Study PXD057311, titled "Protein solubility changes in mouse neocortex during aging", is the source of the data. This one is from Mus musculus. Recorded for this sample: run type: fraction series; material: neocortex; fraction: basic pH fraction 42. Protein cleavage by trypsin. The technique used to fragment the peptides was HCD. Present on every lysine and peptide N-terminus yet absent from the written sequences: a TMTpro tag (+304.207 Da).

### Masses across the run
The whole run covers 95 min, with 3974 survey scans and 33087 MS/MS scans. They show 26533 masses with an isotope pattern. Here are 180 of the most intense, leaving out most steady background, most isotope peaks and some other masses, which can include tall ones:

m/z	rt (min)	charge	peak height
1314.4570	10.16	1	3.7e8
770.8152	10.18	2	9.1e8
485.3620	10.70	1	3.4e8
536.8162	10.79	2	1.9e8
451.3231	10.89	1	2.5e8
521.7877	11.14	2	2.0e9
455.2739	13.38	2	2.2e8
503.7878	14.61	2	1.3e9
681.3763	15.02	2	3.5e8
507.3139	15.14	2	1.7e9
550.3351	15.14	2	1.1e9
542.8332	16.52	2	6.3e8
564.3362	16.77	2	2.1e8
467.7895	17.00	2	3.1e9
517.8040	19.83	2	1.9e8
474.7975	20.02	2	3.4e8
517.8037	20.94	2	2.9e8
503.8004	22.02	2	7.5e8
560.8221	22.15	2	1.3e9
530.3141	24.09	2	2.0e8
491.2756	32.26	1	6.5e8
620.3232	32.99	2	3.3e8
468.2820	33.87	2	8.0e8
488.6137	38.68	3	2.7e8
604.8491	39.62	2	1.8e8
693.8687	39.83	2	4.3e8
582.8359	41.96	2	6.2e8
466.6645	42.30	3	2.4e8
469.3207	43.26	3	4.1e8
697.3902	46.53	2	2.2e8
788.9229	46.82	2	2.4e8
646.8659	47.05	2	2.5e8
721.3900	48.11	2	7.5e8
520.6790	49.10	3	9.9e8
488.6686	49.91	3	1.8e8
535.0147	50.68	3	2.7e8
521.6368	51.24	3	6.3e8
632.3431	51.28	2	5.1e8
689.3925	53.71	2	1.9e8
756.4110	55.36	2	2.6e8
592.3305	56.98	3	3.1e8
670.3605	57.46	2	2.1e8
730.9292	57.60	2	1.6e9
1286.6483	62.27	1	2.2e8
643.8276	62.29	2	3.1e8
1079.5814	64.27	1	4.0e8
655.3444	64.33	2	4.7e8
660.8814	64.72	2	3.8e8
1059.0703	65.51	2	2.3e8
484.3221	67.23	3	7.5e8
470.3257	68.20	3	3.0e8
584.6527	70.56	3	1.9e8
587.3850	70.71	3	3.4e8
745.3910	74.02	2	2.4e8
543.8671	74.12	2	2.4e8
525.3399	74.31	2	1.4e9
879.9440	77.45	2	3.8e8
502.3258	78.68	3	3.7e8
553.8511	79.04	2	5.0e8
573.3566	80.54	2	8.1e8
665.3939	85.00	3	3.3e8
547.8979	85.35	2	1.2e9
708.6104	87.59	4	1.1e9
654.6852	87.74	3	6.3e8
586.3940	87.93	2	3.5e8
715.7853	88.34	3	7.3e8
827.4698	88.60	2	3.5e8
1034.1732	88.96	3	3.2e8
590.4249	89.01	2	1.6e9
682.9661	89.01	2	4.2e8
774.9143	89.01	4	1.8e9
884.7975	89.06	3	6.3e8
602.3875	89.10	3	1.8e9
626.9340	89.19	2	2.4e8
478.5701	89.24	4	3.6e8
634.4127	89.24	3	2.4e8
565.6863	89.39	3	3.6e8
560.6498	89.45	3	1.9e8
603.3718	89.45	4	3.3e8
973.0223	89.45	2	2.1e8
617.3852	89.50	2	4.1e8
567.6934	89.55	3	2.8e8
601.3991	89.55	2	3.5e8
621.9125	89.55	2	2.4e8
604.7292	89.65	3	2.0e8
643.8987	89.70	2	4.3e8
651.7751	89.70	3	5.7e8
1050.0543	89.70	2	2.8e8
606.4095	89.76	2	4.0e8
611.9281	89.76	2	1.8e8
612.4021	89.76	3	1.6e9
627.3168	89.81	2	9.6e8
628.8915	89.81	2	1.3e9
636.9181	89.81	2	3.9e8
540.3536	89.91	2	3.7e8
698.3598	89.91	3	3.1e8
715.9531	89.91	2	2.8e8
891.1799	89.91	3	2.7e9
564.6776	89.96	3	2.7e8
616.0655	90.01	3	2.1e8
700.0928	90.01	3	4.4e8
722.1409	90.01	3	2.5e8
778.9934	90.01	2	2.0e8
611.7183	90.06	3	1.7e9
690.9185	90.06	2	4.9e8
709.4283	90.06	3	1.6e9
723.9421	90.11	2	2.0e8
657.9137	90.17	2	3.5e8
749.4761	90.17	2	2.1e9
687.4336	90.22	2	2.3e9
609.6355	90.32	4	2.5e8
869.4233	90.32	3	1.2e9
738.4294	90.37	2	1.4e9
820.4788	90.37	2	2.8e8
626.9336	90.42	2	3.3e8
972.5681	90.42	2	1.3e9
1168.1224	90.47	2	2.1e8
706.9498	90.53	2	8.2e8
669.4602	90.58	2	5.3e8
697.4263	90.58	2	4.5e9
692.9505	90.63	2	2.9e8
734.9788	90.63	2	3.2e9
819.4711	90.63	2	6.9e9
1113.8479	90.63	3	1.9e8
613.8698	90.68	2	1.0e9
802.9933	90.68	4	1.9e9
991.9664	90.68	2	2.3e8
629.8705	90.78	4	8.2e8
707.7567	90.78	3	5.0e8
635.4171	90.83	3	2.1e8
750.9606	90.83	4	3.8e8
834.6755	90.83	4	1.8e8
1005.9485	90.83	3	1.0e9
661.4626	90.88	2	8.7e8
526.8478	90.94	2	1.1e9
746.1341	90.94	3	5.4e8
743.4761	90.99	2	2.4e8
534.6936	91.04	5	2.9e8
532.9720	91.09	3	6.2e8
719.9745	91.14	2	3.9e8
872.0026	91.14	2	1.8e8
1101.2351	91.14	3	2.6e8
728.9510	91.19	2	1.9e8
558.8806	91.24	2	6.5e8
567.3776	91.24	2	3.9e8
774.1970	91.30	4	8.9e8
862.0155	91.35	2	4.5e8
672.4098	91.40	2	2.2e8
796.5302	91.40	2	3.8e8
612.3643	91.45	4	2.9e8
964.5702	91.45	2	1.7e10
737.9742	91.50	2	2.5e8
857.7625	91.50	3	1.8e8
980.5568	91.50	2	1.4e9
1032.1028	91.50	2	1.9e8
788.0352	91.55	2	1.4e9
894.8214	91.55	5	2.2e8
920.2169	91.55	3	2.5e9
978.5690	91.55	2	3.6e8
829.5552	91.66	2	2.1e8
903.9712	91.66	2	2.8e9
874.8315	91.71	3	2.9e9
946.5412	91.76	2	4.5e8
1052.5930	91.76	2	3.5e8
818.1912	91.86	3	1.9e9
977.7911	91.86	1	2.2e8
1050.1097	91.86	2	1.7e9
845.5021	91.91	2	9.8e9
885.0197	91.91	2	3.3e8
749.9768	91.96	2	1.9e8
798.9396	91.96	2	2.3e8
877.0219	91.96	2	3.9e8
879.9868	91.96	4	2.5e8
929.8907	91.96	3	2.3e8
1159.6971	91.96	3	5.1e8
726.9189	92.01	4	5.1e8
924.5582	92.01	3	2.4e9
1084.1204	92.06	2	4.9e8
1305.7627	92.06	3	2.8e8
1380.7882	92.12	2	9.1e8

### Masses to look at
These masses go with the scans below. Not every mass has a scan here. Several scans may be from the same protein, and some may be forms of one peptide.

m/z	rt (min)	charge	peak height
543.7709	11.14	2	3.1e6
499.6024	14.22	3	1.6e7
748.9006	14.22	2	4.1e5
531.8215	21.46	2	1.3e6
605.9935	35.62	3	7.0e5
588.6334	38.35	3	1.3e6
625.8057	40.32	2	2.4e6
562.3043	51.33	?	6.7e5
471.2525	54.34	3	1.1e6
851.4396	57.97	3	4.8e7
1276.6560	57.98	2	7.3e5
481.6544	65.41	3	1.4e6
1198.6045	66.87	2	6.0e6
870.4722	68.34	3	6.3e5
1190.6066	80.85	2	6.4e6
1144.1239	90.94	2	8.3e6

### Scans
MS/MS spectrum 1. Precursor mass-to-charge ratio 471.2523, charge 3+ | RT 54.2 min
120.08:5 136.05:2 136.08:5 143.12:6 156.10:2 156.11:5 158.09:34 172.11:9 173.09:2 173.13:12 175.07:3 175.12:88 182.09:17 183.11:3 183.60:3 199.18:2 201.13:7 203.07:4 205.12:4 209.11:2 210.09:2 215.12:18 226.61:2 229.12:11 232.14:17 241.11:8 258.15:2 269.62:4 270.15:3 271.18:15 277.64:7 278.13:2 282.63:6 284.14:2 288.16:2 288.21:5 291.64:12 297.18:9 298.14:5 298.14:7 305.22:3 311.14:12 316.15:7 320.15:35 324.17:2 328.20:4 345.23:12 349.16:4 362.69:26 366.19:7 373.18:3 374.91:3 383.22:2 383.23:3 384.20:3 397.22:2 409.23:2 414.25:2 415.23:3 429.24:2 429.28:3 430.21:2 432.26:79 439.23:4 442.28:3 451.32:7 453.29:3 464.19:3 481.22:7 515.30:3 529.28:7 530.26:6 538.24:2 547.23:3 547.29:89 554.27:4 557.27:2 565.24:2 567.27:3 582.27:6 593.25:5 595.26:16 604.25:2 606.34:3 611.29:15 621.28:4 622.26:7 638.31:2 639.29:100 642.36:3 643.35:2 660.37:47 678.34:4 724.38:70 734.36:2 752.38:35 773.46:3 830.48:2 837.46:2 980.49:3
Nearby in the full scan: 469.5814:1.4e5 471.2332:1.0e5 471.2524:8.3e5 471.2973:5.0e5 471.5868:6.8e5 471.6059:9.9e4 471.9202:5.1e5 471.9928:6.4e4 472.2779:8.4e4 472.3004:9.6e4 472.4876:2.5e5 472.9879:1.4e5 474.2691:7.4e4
Fragment annotation:
* 175.12 = y1 +R
* 232.14 = y2 +G
* 432.26 = y4 +IS
* 980.49 = b5
* 547.29 = b6²⁺ +I
* 158.09 = y1-NH3
* 215.12 = y2-NH3
* 414.25 = y4-H2O
* 415.23 = y4-NH3
* 529.28 = y5-NH3
* 258.15 = int ISG
* 305.22 = intact tag
Possible identities:
1. M(+15.99)EERNISGR [0.25]
2. something else [0.75]
From: Mas-related G-protein coupled receptor member X2 (Mrgprx2, Q3UG50), if the peptide is right

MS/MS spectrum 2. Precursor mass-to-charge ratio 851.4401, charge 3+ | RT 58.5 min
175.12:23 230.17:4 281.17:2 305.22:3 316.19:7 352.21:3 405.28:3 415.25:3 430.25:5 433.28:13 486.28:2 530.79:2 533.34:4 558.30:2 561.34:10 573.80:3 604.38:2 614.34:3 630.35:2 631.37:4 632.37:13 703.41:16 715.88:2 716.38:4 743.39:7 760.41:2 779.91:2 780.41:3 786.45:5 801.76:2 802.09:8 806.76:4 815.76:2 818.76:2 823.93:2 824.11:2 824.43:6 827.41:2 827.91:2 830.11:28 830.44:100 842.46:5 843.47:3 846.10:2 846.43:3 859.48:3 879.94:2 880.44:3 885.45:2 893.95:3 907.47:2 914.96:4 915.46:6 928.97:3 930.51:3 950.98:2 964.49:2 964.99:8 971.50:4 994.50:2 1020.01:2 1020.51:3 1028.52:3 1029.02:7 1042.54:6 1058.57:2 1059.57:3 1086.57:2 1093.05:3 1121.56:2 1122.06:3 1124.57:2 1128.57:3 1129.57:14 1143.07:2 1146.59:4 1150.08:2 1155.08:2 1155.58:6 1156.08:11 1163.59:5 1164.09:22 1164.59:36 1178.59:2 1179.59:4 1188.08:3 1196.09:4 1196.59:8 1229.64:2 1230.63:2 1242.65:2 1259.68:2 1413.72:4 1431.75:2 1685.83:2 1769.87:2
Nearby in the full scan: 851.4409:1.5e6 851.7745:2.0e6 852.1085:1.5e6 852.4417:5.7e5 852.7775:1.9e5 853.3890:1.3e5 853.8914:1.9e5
Fragment annotation:
* 175.12 = y1 +R
* 631.37 = y5
* 316.19 = y5²⁺
* 760.41 = y6 +E
* 859.48 = y7 +V
* 430.25 = y7²⁺
* 1059.57 = y9 +AE
* 1146.59 = y10 +S
* 573.80 = y10²⁺
* 1259.68 = y11 +L
* 630.35 = y11²⁺
* 715.88 = y13²⁺ +GN
* 779.91 = y14²⁺ +Q
* 433.28 = b1 +Q
* 561.34 = b2 +Q
* 632.37 = b3 +A
* 703.41 = b4 +A
* 907.47 = b6 +M(+15.99)G
* 994.50 = b7 +S
* 1179.59 = b9 +QG
* 415.25 = y3-NH3
* 486.28 = y4-NH3
* 614.34 = y5-NH3
* 743.39 = y6-NH3
* 842.46 = y7-NH3
* 971.50 = y8-NH3
* 1042.54 = y9-NH3
* 1129.57 = y10-NH3
* 1242.65 = y11-NH3
* 1413.72 = y13-NH3
* 1685.83 = y16-NH3
* 786.45 = b5-CH4SO
* 843.47 = b6-CH4SO
* 930.51 = b7-CH4SO
* 1058.57 = b8-CH4SO
* 1229.64 = b10-CH4SO
* 405.28 = a1
* 533.34 = a2
* 604.38 = a3
* 830.11 = parent-CH4SO³⁺
* 305.22 = intact tag
* 780.41 = y14²⁺ 13C
* 1230.63 = b10-CH4SO 13C
Possible identities:
1. QQAAM(+15.99)GSQGNLSAEVEQATRR [0.99]
From: V-type proton ATPase subunit G 2 (Atp6v1g2, Q9WTT4)

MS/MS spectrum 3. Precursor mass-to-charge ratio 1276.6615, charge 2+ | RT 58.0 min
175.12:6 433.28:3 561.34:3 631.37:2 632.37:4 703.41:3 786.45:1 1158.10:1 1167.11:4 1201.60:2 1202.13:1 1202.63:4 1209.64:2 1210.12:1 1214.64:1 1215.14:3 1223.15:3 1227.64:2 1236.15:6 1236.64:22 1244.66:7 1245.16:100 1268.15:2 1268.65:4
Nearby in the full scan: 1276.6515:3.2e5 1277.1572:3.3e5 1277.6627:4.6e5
The same neutral mass as scan 2, in a different charge state. The peaks in common include scan 2's b1, b2, b3, b4, y1 and y5.
Fragment annotation:
* 175.12 = y1 +R
* 631.37 = y5
* 433.28 = b1 +Q
* 561.34 = b2 +Q
* 632.37 = b3 +A
* 703.41 = b4 +A
* 786.45 = b5-CH4SO
* 1244.66 = parent-CH4SO²⁺
* 1268.15 = parent-NH3²⁺
* 1268.65 = parent-NH3²⁺ 13C
Possible identities:
1. QQAAM(+15.99)GSQGNLSAEVEQATRR [0.90]
From: V-type proton ATPase subunit G 2 (Atp6v1g2, Q9WTT4)

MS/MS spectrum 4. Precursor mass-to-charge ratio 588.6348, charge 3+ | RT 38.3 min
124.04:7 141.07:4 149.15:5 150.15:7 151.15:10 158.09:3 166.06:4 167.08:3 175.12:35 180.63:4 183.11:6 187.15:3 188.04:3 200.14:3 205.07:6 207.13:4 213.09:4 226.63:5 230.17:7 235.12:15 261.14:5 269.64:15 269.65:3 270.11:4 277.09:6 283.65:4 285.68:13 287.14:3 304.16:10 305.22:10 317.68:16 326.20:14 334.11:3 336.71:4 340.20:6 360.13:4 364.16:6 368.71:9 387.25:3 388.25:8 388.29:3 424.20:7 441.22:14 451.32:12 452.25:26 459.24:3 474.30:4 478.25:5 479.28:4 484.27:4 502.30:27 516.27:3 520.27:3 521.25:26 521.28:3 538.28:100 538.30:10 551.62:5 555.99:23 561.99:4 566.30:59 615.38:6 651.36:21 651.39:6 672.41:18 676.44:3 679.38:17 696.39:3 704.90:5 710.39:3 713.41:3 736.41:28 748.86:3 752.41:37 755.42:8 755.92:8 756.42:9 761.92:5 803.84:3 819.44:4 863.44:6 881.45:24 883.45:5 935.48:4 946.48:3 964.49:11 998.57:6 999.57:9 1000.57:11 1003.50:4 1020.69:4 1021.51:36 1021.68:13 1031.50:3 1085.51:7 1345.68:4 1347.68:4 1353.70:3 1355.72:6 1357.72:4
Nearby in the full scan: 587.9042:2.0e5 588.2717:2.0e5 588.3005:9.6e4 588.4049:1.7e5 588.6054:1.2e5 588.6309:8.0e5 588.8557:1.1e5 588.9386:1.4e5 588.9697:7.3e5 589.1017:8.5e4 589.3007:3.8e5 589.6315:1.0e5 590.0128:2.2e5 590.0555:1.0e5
Fragment annotation:
* 175.12 = y1 +R
* 304.16 = y2 +E
* 441.22 = y3 +H
* 538.28 = y4 +P
* 269.64 = y4²⁺
* 651.36 = y5 +L
* 752.41 = y6 +T
* 881.45 = y7 +E
* 1085.51 = y9 +GM(+15.99)
* 452.25 = b1 +M(+15.99)
* 566.30 = b2 +N
* 679.38 = b3 +I
* 736.41 = b4 +G
* 883.45 = b5 +M(+15.99)
* 158.09 = y1-NH3
* 287.14 = y2-NH3
* 424.20 = y3-NH3
* 520.27 = y4-H2O
* 521.25 = y4-NH3
* 863.44 = y7-H2O
* 964.49 = y8-CH4SO
* 1021.51 = y9-CH4SO
* 502.30 = b2-CH4SO
* 615.38 = b3-CH4SO
* 672.41 = b4-CH4SO
* 819.44 = b5-CH4SO
* 538.30 = a2
* 651.39 = a3
* 205.07 = int GM(+15.99)
* 207.13 = int PH-CO
* 235.12 = int PH
* 277.09 = int M(+15.99)E
* 334.11 = int GM(+15.99)E
* 364.16 = int PHE
* 305.22 = intact tag
Possible identities:
1. M(+15.99)NIGM(+15.99)ETLPHER [0.99]
From: Adhesion G protein-coupled receptor B3 (Adgrb3, Q80ZF8)

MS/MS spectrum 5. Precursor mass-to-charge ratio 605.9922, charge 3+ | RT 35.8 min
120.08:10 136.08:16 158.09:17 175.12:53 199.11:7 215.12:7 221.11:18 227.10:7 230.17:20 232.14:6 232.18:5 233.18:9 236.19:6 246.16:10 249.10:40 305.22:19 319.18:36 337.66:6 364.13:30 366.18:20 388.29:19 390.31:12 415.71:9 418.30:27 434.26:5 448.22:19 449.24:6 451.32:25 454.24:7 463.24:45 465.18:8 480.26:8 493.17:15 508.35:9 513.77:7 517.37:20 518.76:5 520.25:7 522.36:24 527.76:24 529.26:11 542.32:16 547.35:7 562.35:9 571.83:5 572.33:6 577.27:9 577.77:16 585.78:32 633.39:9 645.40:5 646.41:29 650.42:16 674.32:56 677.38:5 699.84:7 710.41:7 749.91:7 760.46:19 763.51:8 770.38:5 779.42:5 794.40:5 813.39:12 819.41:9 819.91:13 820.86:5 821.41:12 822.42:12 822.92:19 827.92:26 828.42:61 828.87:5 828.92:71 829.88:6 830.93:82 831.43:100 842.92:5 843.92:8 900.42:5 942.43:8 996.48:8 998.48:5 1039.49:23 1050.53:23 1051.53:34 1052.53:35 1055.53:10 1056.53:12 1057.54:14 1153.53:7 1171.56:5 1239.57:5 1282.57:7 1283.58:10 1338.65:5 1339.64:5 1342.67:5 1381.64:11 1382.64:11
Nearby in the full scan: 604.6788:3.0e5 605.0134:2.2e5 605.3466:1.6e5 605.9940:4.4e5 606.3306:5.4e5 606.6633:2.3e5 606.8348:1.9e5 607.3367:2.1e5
Fragment annotation:
* 175.12 = y1 +R
* 232.14 = y2 +G
* 319.18 = y3 +S
* 448.22 = y4 +E
* 577.27 = y5 +E
* 674.32 = y6 +P
* 337.66 = y6²⁺
* 415.71 = y7²⁺ +R
* 585.78 = y10²⁺ +NPE
* 699.84 = y12²⁺ +VE
* 418.30 = b1 +L
* 517.37 = b2 +V
* 646.41 = b3 +E
* 760.46 = b4 +N
* 571.83 = b7²⁺ +PER
* 158.09 = y1-NH3
* 215.12 = y2-NH3
* 813.39 = y7-NH3
* 942.43 = y8-NH3
* 1039.49 = y9-NH3
* 520.25 = y9-NH3²⁺
* 1153.53 = y10-NH3
* 1282.57 = y11-NH3
* 1381.64 = y12-NH3
* 390.31 = a1
* 480.26 = int PERP
* 305.22 = intact tag
* 572.33 = b7²⁺ 13C
* 1283.58 = y11-NH3 13C
* 1382.64 = y12-NH3 13C
Possible identities:
1. LVENPERPEESGR [0.99]
From: AN1-type zinc finger protein 3 (Zfand3, Q497H0)

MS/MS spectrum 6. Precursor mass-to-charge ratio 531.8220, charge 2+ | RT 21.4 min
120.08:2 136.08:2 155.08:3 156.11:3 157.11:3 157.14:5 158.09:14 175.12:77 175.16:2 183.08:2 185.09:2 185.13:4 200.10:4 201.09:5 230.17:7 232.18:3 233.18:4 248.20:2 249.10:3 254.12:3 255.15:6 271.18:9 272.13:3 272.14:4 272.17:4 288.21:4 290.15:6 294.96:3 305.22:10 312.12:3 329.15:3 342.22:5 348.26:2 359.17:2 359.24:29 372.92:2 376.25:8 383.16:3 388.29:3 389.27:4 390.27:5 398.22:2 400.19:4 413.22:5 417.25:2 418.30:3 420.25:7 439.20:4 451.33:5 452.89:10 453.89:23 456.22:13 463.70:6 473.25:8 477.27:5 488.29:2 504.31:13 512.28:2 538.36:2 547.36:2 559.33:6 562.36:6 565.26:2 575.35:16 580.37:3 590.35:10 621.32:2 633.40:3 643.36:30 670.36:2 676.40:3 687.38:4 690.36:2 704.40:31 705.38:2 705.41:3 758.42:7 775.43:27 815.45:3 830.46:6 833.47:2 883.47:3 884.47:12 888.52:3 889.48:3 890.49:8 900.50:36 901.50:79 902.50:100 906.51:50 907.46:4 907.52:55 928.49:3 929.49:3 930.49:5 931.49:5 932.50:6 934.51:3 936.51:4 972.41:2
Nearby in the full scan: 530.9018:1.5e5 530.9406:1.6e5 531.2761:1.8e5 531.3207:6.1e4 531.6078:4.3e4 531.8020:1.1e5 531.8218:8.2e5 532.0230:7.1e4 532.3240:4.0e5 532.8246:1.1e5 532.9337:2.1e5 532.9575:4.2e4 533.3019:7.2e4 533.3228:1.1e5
Fragment annotation:
* 175.12 = y1 +R
* 288.21 = y2 +L
* 359.24 = y3 +A
* 488.29 = y4 +E
* 559.33 = y5 +A
* 687.38 = y6 +Q
* 376.25 = b1 +A
* 504.31 = b2 +Q
* 575.35 = b3 +A
* 704.40 = b4 +E
* 775.43 = b5 +A
* 888.52 = b6 +L
* 157.11 = y1-H2O
* 158.09 = y1-NH3
* 271.18 = y2-NH3
* 342.22 = y3-NH3
* 670.36 = y6-NH3
* 348.26 = a1
* 547.36 = a3
* 676.40 = a4
* 254.12 = int AEA-H2O
* 272.13 = int AEA
* 329.15 = int QAE
* 400.19 = int QAEA
* 305.22 = intact tag
Possible identities:
1. AQAEALR [0.99]
From: Chromobox protein homolog 6 (Cbx6, Q9DBY5)

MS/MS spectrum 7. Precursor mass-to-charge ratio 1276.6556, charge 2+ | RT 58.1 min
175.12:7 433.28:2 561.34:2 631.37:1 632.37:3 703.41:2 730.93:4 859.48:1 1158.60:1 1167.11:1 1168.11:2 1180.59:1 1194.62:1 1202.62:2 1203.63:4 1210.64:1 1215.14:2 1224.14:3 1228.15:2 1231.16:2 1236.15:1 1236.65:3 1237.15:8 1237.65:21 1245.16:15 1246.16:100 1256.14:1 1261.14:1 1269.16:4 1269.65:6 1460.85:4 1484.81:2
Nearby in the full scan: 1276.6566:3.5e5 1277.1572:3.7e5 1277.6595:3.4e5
The same neutral mass as scan 2, at another charge and at about the same time. Shared peaks include scan 2's b1, b2, b3, b4, y1, y5 and y7.
Fragment annotation:
* 175.12 = y1 +R
* 631.37 = y5
* 859.48 = y7 +VE
* 433.28 = b1 +Q
* 561.34 = b2 +Q
* 632.37 = b3 +A
* 703.41 = b4 +A
* 1180.59 = b20-H2O²⁺
Possible identities:
1. QQAAM(+15.99)GSQGNLSAEVEQATRR [0.90]
From: V-type proton ATPase subunit G 2 (Atp6v1g2, Q9WTT4)

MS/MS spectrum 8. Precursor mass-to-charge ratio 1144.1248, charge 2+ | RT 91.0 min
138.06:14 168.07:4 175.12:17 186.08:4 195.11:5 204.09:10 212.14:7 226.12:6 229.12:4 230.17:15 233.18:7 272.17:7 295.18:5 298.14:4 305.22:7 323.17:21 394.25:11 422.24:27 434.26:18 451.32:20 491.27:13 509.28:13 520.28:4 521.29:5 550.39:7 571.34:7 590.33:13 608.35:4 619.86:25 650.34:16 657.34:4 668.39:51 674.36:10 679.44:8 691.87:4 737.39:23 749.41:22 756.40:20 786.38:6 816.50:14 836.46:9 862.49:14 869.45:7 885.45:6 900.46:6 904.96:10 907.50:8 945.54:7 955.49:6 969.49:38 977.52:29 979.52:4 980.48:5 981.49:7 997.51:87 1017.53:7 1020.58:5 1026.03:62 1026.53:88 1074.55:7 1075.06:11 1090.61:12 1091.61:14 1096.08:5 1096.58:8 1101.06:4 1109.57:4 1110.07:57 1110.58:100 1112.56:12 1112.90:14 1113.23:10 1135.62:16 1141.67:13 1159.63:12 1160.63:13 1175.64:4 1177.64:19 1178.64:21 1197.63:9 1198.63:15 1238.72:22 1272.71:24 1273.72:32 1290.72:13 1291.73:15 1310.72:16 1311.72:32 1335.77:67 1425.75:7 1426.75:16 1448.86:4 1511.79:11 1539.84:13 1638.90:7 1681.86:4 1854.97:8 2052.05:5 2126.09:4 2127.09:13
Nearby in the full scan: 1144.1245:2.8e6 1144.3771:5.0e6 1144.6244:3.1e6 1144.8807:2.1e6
Fragment annotation:
* 175.12 = y1 +R
* 674.36 = y7
* 900.46 = y9 +PE
* 997.51 = y10 +P
* 1197.63 = y12 +SI
* 1310.72 = y13 +L
* 1425.75 = y14 +D
* 434.26 = b1 +E
* 521.29 = b2 +S
* 650.34 = b3 +E
* 749.41 = b4 +V
* 862.49 = b5 +L
* 977.52 = b6 +D
* 1090.61 = b7 +L
* 1177.64 = b8 +S
* 1290.72 = b9 +I
* 657.34 = y7-NH3
* 786.38 = y8-NH3
* 980.48 = y10-NH3
* 1159.63 = b8-H2O
* 1272.71 = b9-H2O
* 1135.62 = parent-NH3²⁺
* 298.14 = int PEA
* 305.22 = intact tag
* 981.49 = y10-NH3 13C
* 1091.61 = b7 13C
* 1160.63 = b8-H2O 13C
* 1178.64 = b8 13C
* 1273.72 = b9-H2O 13C
* 1291.73 = b9 13C
Possible identities:
1. ESEVLDLSIPPEAAATGQR [0.99]
From: Chromobox protein homolog 6 (Cbx6, Q9DBY5)

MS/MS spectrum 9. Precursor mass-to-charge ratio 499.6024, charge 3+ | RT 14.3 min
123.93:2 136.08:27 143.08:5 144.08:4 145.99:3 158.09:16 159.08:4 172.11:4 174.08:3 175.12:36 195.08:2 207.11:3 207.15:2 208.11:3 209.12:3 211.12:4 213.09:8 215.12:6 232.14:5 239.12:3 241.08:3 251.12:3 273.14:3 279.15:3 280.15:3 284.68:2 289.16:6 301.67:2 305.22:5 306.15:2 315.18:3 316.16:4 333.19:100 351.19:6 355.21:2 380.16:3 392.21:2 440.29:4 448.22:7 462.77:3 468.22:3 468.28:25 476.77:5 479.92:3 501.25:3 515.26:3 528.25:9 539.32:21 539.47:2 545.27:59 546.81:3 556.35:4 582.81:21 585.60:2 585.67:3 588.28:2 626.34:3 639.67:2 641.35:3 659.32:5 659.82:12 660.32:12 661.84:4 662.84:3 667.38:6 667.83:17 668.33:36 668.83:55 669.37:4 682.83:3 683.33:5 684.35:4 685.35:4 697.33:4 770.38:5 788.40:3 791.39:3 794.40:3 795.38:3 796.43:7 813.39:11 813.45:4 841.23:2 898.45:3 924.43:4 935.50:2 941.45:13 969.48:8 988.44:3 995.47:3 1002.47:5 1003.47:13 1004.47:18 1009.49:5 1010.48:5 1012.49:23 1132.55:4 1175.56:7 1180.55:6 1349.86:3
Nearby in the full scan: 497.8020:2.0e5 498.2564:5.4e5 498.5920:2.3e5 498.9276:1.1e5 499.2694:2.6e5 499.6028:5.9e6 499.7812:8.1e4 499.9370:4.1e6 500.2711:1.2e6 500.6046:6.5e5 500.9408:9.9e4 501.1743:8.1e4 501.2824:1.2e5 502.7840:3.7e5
Fragment annotation:
* 175.12 = y1 +R
* 232.14 = y2 +G
* 333.19 = y3 +T
* 448.22 = y4 +D
* 545.27 = y5 +P
* 273.14 = y5²⁺
* 351.19 = y6²⁺ +R
* 515.26 = y9²⁺ +AQE
* 468.28 = b1 +Y
* 539.32 = b2 +A
* 667.38 = b3 +Q
* 796.43 = b4 +E
* 476.77 = b5²⁺ +R
* 582.81 = b7²⁺ +PD
* 661.84 = b9²⁺ +TG
* 158.09 = y1-NH3
* 215.12 = y2-NH3
* 315.18 = y3-H2O
* 316.16 = y3-NH3
* 528.25 = y5-NH3
* 684.35 = y6-NH3
* 813.39 = y7-NH3
* 941.45 = y8-NH3
* 1012.49 = y9-NH3
* 935.50 = b5-NH3
* 440.29 = a1
* 159.08 = int TG
* 213.09 = int PD
* 136.08 = immonium Y
* 305.22 = intact tag
Possible identities:
1. YAQERPDTGR [0.99]
From: Voltage-dependent P/Q-type calcium channel subunit alpha-1A (Cacna1a, P97445)

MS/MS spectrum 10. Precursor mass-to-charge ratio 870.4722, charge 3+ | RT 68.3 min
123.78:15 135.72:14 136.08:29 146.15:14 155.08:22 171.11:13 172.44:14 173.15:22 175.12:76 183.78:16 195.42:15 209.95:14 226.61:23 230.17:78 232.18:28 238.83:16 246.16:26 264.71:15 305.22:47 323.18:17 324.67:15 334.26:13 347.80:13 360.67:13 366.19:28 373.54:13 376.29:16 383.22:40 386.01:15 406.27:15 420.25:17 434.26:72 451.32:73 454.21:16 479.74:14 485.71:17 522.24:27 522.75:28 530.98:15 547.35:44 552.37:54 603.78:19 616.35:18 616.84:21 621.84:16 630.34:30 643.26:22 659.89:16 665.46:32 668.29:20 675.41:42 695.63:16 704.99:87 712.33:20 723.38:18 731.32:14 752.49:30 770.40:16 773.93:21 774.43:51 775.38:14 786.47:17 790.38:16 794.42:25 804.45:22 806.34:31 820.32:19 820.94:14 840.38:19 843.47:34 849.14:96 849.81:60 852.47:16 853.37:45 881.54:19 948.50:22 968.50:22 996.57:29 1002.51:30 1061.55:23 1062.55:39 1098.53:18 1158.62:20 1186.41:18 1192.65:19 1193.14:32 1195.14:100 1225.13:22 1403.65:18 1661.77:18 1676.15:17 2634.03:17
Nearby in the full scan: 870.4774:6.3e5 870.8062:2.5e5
Fragment annotation:
* 451.32 = y1 +K
* 552.37 = y2 +T
* 665.46 = y3 +L
* 752.49 = y4 +S
* 881.54 = y5 +E
* 996.57 = y6 +D
* 434.26 = b1 +E
* 547.35 = b2 +L
* 675.41 = b3 +Q
* 804.45 = b4 +E
* 1002.51 = b6-CH4SO
* 406.27 = a1
* 849.14 = parent-CH4SO³⁺
* 305.22 = intact tag
Possible identities:
1. ELQEM(+15.99)DKDDESLTK [0.99]
From: Rho GDP-dissociation inhibitor 2 (Arhgdib, Q61599)

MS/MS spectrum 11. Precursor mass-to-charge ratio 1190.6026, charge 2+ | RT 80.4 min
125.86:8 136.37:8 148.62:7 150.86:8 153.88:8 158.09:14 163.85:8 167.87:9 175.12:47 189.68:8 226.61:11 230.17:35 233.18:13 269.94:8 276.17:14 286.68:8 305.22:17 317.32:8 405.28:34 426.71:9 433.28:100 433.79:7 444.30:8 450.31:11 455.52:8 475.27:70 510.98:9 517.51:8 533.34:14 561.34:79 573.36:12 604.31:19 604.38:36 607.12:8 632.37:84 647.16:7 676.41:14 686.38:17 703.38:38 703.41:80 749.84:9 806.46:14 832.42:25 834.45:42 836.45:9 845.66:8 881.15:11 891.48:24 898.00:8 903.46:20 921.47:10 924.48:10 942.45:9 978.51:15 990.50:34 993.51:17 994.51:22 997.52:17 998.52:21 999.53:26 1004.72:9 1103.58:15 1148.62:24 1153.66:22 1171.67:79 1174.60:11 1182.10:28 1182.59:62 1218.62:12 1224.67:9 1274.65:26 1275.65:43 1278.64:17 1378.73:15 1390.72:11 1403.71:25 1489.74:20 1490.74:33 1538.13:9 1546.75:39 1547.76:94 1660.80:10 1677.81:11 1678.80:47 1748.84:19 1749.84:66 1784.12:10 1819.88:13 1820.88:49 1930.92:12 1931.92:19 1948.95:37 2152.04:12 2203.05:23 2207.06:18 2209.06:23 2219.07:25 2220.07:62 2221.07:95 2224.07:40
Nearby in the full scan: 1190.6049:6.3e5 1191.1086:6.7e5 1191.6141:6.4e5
Relative to scan 7, the neutral mass is about 172.11 Da lighter. Shared peaks include scan 7's b1, b2, b3, b4 and y1.
Fragment annotation:
* 175.12 = y1 +R
* 276.17 = y2 +T
* 475.27 = y4 +QA
* 604.31 = y5 +E
* 703.38 = y6 +V
* 832.42 = y7 +E
* 903.46 = y8 +A
* 990.50 = y9 +S
* 1103.58 = y10 +L
* 1274.65 = y12 +GN
* 1489.74 = y14 +SQ
* 1546.75 = y15 +G
* 1748.84 = y17 +AM
* 1819.88 = y18 +A
* 433.28 = b1 +Q
* 561.34 = b2 +Q
* 632.37 = b3 +A
* 703.41 = b4 +A
* 834.45 = b5 +M
* 891.48 = b6 +G
* 978.51 = b7 +S
* 1390.72 = b11
* 158.09 = y1-NH3
* 1930.92 = y19-NH3
* 686.38 = b4-NH3
* 1660.80 = b14-NH3
* 405.28 = a1
* 533.34 = a2
* 604.38 = a3
* 806.46 = a5
* 1182.10 = parent-NH3²⁺
* 305.22 = intact tag
* 1182.59 = parent-NH3²⁺ 13C
* 1490.74 = y14 13C
* 1931.92 = y19-NH3 13C
Possible identities:
1. QQAAMGSQGNLSAEVEQATR [0.99]
From: V-type proton ATPase subunit G 2 (Atp6v1g2, Q9WTT4)

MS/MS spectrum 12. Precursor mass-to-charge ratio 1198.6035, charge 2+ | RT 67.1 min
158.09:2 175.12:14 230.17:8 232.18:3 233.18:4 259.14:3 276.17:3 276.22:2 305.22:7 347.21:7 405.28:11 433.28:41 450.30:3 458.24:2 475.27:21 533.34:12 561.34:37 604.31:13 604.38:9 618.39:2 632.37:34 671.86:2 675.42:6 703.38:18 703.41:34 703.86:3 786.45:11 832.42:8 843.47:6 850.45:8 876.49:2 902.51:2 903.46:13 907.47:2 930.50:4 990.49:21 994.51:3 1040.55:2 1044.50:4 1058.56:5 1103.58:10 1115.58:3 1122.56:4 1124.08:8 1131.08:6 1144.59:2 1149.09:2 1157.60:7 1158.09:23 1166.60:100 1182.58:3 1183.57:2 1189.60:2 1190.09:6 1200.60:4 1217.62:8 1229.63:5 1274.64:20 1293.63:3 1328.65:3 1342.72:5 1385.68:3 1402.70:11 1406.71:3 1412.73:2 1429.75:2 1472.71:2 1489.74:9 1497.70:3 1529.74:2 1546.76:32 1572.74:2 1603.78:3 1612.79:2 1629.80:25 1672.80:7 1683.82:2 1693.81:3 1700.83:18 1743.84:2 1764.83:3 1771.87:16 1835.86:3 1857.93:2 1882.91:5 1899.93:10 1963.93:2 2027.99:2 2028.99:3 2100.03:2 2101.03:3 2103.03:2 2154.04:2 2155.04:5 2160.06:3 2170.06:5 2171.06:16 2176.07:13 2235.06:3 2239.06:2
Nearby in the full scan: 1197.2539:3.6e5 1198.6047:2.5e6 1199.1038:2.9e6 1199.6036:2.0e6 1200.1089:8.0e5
Against scan 11, the neutral mass is about 16.00 Da heavier. Shared peaks include that scan's y6, y7, y8, y9, y10, y12, y14 and y15. Shifted by that mass: scan 11's b5 to 850.45, b6 to 907.47, b7 to 994.51, b11 to 1406.71, y17 to 1764.83.
Fragment annotation:
* 175.12 = y1 +R
* 276.17 = y2 +T
* 347.21 = y3 +A
* 475.27 = y4 +Q
* 604.31 = y5 +E
* 703.38 = y6 +V
* 832.42 = y7 +E
* 903.46 = y8 +A
* 990.49 = y9 +S
* 1103.58 = y10 +L
* 1217.62 = y11 +N
* 1274.64 = y12 +G
* 1402.70 = y13 +Q
* 1489.74 = y14 +S
* 1546.76 = y15 +G
* 1764.83 = y17 +AM(+15.99)
* 1835.86 = y18 +A
* 1963.93 = y19 +Q
* 433.28 = b1 +Q
* 561.34 = b2 +Q
* 632.37 = b3 +A
* 703.41 = b4 +A
* 850.45 = b5 +M(+15.99)
* 907.47 = b6 +G
* 994.51 = b7 +S
* 1122.56 = b8 +Q
* 1293.63 = b10 +GN
* 1406.71 = b11 +L
* 158.09 = y1-NH3
* 259.14 = y2-NH3
* 458.24 = y4-NH3
* 1200.60 = y11-NH3
* 1385.68 = y13-NH3
* 1472.71 = y14-NH3
* 1529.74 = y15-NH3
* 1629.80 = y16-CH4SO
* 1700.83 = y17-CH4SO
* 1771.87 = y18-CH4SO
* 1899.93 = y19-CH4SO
* 786.45 = b5-CH4SO
* 843.47 = b6-CH4SO
* 930.50 = b7-CH4SO
* 1058.56 = b8-CH4SO
* 1115.58 = b9-CH4SO
* 1229.63 = b10-CH4SO
* 1342.72 = b11-CH4SO
* 1429.75 = b12-CH4SO
* 1857.93 = b16-CH4SO
* 2103.03 = b18-H2O
* 405.28 = a1
* 533.34 = a2
* 604.38 = a3
* 675.42 = a4
* 1166.60 = parent-CH4SO²⁺
* 1189.60 = parent-H2O²⁺
* 1190.09 = parent-NH3²⁺
* 305.22 = intact tag
Possible identities:
1. QQAAM(+15.99)GSQGNLSAEVEQATR [0.99]
From: V-type proton ATPase subunit G 2 (Atp6v1g2, Q9WTT4)

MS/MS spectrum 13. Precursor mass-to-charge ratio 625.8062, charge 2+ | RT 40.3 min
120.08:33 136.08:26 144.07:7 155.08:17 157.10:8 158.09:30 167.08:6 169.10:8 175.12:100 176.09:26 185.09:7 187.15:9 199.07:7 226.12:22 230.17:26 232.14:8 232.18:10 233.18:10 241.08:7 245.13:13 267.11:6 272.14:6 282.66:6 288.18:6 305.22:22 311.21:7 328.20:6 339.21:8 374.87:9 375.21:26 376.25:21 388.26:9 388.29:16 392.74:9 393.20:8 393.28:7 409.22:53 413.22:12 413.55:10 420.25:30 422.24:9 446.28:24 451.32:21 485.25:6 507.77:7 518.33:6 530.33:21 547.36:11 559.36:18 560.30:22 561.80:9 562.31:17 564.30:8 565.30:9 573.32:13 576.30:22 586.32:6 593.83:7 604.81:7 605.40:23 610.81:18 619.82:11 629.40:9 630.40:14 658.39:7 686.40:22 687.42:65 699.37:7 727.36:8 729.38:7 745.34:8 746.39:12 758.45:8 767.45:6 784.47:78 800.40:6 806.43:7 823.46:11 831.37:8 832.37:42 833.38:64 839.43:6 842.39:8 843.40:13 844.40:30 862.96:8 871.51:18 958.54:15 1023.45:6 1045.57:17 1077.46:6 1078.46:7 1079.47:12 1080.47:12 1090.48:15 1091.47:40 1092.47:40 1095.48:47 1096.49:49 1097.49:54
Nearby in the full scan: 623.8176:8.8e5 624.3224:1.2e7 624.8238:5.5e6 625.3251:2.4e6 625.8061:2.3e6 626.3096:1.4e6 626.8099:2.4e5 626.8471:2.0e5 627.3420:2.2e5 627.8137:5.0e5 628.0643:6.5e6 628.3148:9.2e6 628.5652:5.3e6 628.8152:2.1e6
Fragment annotation:
* 175.12 = y1 +R
* 409.22 = y3 +FS
* 831.37 = y7
* 420.25 = b1 +D
* 564.30 = b3 +SG
* 727.36 = b4 +Y
* 842.39 = b5 +D
* 158.09 = y1-NH3
* 245.13 = y2-NH3
* 699.37 = a4
* 120.08 = immonium F
* 136.08 = immonium Y
* 305.22 = intact tag
Possible identities:
1. DSGYDFSR [0.98]
From: Sterol regulatory element-binding protein cleavage-activating protein (Scap, Q6GQT6)

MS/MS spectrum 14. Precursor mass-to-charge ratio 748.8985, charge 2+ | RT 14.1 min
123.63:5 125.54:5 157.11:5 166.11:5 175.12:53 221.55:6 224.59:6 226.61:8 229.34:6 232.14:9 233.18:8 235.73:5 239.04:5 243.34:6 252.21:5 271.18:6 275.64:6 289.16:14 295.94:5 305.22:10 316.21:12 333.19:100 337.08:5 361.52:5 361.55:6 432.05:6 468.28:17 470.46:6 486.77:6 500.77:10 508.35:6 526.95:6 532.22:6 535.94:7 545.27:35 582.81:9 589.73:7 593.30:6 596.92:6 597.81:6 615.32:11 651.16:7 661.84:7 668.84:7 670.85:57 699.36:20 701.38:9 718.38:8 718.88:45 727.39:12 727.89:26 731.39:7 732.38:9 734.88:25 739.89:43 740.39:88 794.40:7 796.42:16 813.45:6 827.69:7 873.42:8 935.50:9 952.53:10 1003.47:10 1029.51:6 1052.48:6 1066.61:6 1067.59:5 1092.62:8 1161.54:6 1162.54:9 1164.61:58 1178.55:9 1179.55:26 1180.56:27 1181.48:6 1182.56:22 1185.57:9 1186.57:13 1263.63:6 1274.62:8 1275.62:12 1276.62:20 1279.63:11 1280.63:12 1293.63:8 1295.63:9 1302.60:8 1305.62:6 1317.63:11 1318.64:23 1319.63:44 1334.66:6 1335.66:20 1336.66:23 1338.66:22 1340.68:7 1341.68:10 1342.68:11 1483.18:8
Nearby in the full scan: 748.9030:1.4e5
The same neutral mass as scan 9, at another charge and at about the same time. The peaks in common include scan 9's b1, b4, b7²⁺, b9²⁺, y1, y2, y3 and y5.
Fragment annotation:
* 175.12 = y1 +R
* 232.14 = y2 +G
* 333.19 = y3 +T
* 545.27 = y5 +PD
* 701.38 = y6 +R
* 1029.51 = y9 +AQE
* 468.28 = b1 +Y
* 796.42 = b4 +AQE
* 952.53 = b5 +R
* 1164.61 = b7 +PD
* 582.81 = b7²⁺
* 661.84 = b9²⁺ +TG
* 157.11 = y1-H2O
* 935.50 = b5-NH3
* 739.89 = parent-H2O²⁺
* 740.39 = parent-NH3²⁺
* 305.22 = intact tag
Possible identities:
1. YAQERPDTGR [0.99]
From: Voltage-dependent P/Q-type calcium channel subunit alpha-1A (Cacna1a, P97445)

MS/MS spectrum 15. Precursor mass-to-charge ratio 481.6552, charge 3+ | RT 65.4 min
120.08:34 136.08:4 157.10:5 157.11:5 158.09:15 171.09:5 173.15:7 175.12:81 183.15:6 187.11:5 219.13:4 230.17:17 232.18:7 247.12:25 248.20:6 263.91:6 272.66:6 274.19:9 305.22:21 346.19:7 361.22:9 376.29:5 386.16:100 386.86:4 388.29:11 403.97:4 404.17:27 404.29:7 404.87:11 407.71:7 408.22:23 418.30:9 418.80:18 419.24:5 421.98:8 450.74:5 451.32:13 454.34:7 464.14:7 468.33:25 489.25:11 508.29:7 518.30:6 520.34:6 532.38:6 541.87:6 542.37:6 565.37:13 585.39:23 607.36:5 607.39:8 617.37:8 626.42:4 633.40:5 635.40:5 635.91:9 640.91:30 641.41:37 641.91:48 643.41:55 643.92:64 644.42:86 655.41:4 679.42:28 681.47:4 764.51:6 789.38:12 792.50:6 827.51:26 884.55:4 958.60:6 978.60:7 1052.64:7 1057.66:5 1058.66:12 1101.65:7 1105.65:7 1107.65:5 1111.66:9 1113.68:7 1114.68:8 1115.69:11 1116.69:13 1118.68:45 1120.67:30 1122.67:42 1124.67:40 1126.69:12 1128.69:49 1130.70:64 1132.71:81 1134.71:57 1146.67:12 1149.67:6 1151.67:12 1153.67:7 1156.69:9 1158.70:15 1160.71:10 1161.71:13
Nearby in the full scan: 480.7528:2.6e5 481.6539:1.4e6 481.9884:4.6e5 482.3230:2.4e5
Fragment annotation:
* 175.12 = y1 +R
* 274.19 = y2 +V
* 361.22 = y3 +S
* 508.29 = y4 +F
* 607.36 = y5 +V
* 520.34 = y6²⁺ +K
* 404.29 = b1 +V
* 418.80 = b2²⁺ +K
* 468.33 = b3²⁺ +V
* 541.87 = b4²⁺ +F
* 585.39 = b5²⁺ +S
* 157.11 = y1-H2O
* 158.09 = y1-NH3
* 376.29 = a1
* 120.08 = immonium F
* 305.22 = intact tag
* 542.37 = b4²⁺ 13C
Possible identities:
1. VKVFSVR [0.90]
From: Electron transfer flavoprotein subunit alpha, mitochondrial (Etfa, Q99LC5)

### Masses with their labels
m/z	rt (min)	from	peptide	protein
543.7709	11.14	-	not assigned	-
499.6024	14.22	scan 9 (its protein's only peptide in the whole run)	YAQERPDTGR	Cacna1a (rests on one peptide)
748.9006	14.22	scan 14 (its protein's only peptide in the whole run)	YAQERPDTGR	Cacna1a (rests on one peptide)
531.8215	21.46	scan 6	AQAEALR	Cbx6
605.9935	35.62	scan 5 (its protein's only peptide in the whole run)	LVENPERPEESGR	Zfand3 (rests on one peptide)
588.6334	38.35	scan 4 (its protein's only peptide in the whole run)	M(+15.99)NIGM(+15.99)ETLPHER	Adgrb3 (rests on one peptide)
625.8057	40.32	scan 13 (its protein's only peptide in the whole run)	DSGYDFSR	Scap (rests on one peptide)
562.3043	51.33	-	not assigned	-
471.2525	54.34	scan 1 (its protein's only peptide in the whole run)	M(+15.99)EERNISGR (only a guess)	Mrgprx2, if the peptide is right (rests on one peptide)
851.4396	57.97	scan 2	QQAAM(+15.99)GSQGNLSAEVEQATRR	Atp6v1g2
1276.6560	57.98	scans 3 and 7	QQAAM(+15.99)GSQGNLSAEVEQATRR	Atp6v1g2
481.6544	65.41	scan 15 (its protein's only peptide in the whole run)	VKVFSVR	Etfa (rests on one peptide)
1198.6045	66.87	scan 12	QQAAM(+15.99)GSQGNLSAEVEQATR	Atp6v1g2
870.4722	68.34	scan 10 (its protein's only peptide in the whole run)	ELQEM(+15.99)DKDDESLTK	Arhgdib (rests on one peptide)
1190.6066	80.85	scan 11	QQAAMGSQGNLSAEVEQATR	Atp6v1g2
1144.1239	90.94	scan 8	ESEVLDLSIPPEAAATGQR	Cbx6

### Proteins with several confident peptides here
- Scans 2, 3, 7, 11 and 12: 2 peptides of V-type proton ATPase subunit G 2 (Atp6v1g2, Q9WTT4). These scans cover residues 59-79 of its 118 residues.
- Scans 6 and 8: 2 peptides of Chromobox protein homolog 6 (Cbx6, Q9DBY5). These scans cover residues 85-91 and 310-328 of its 414 residues.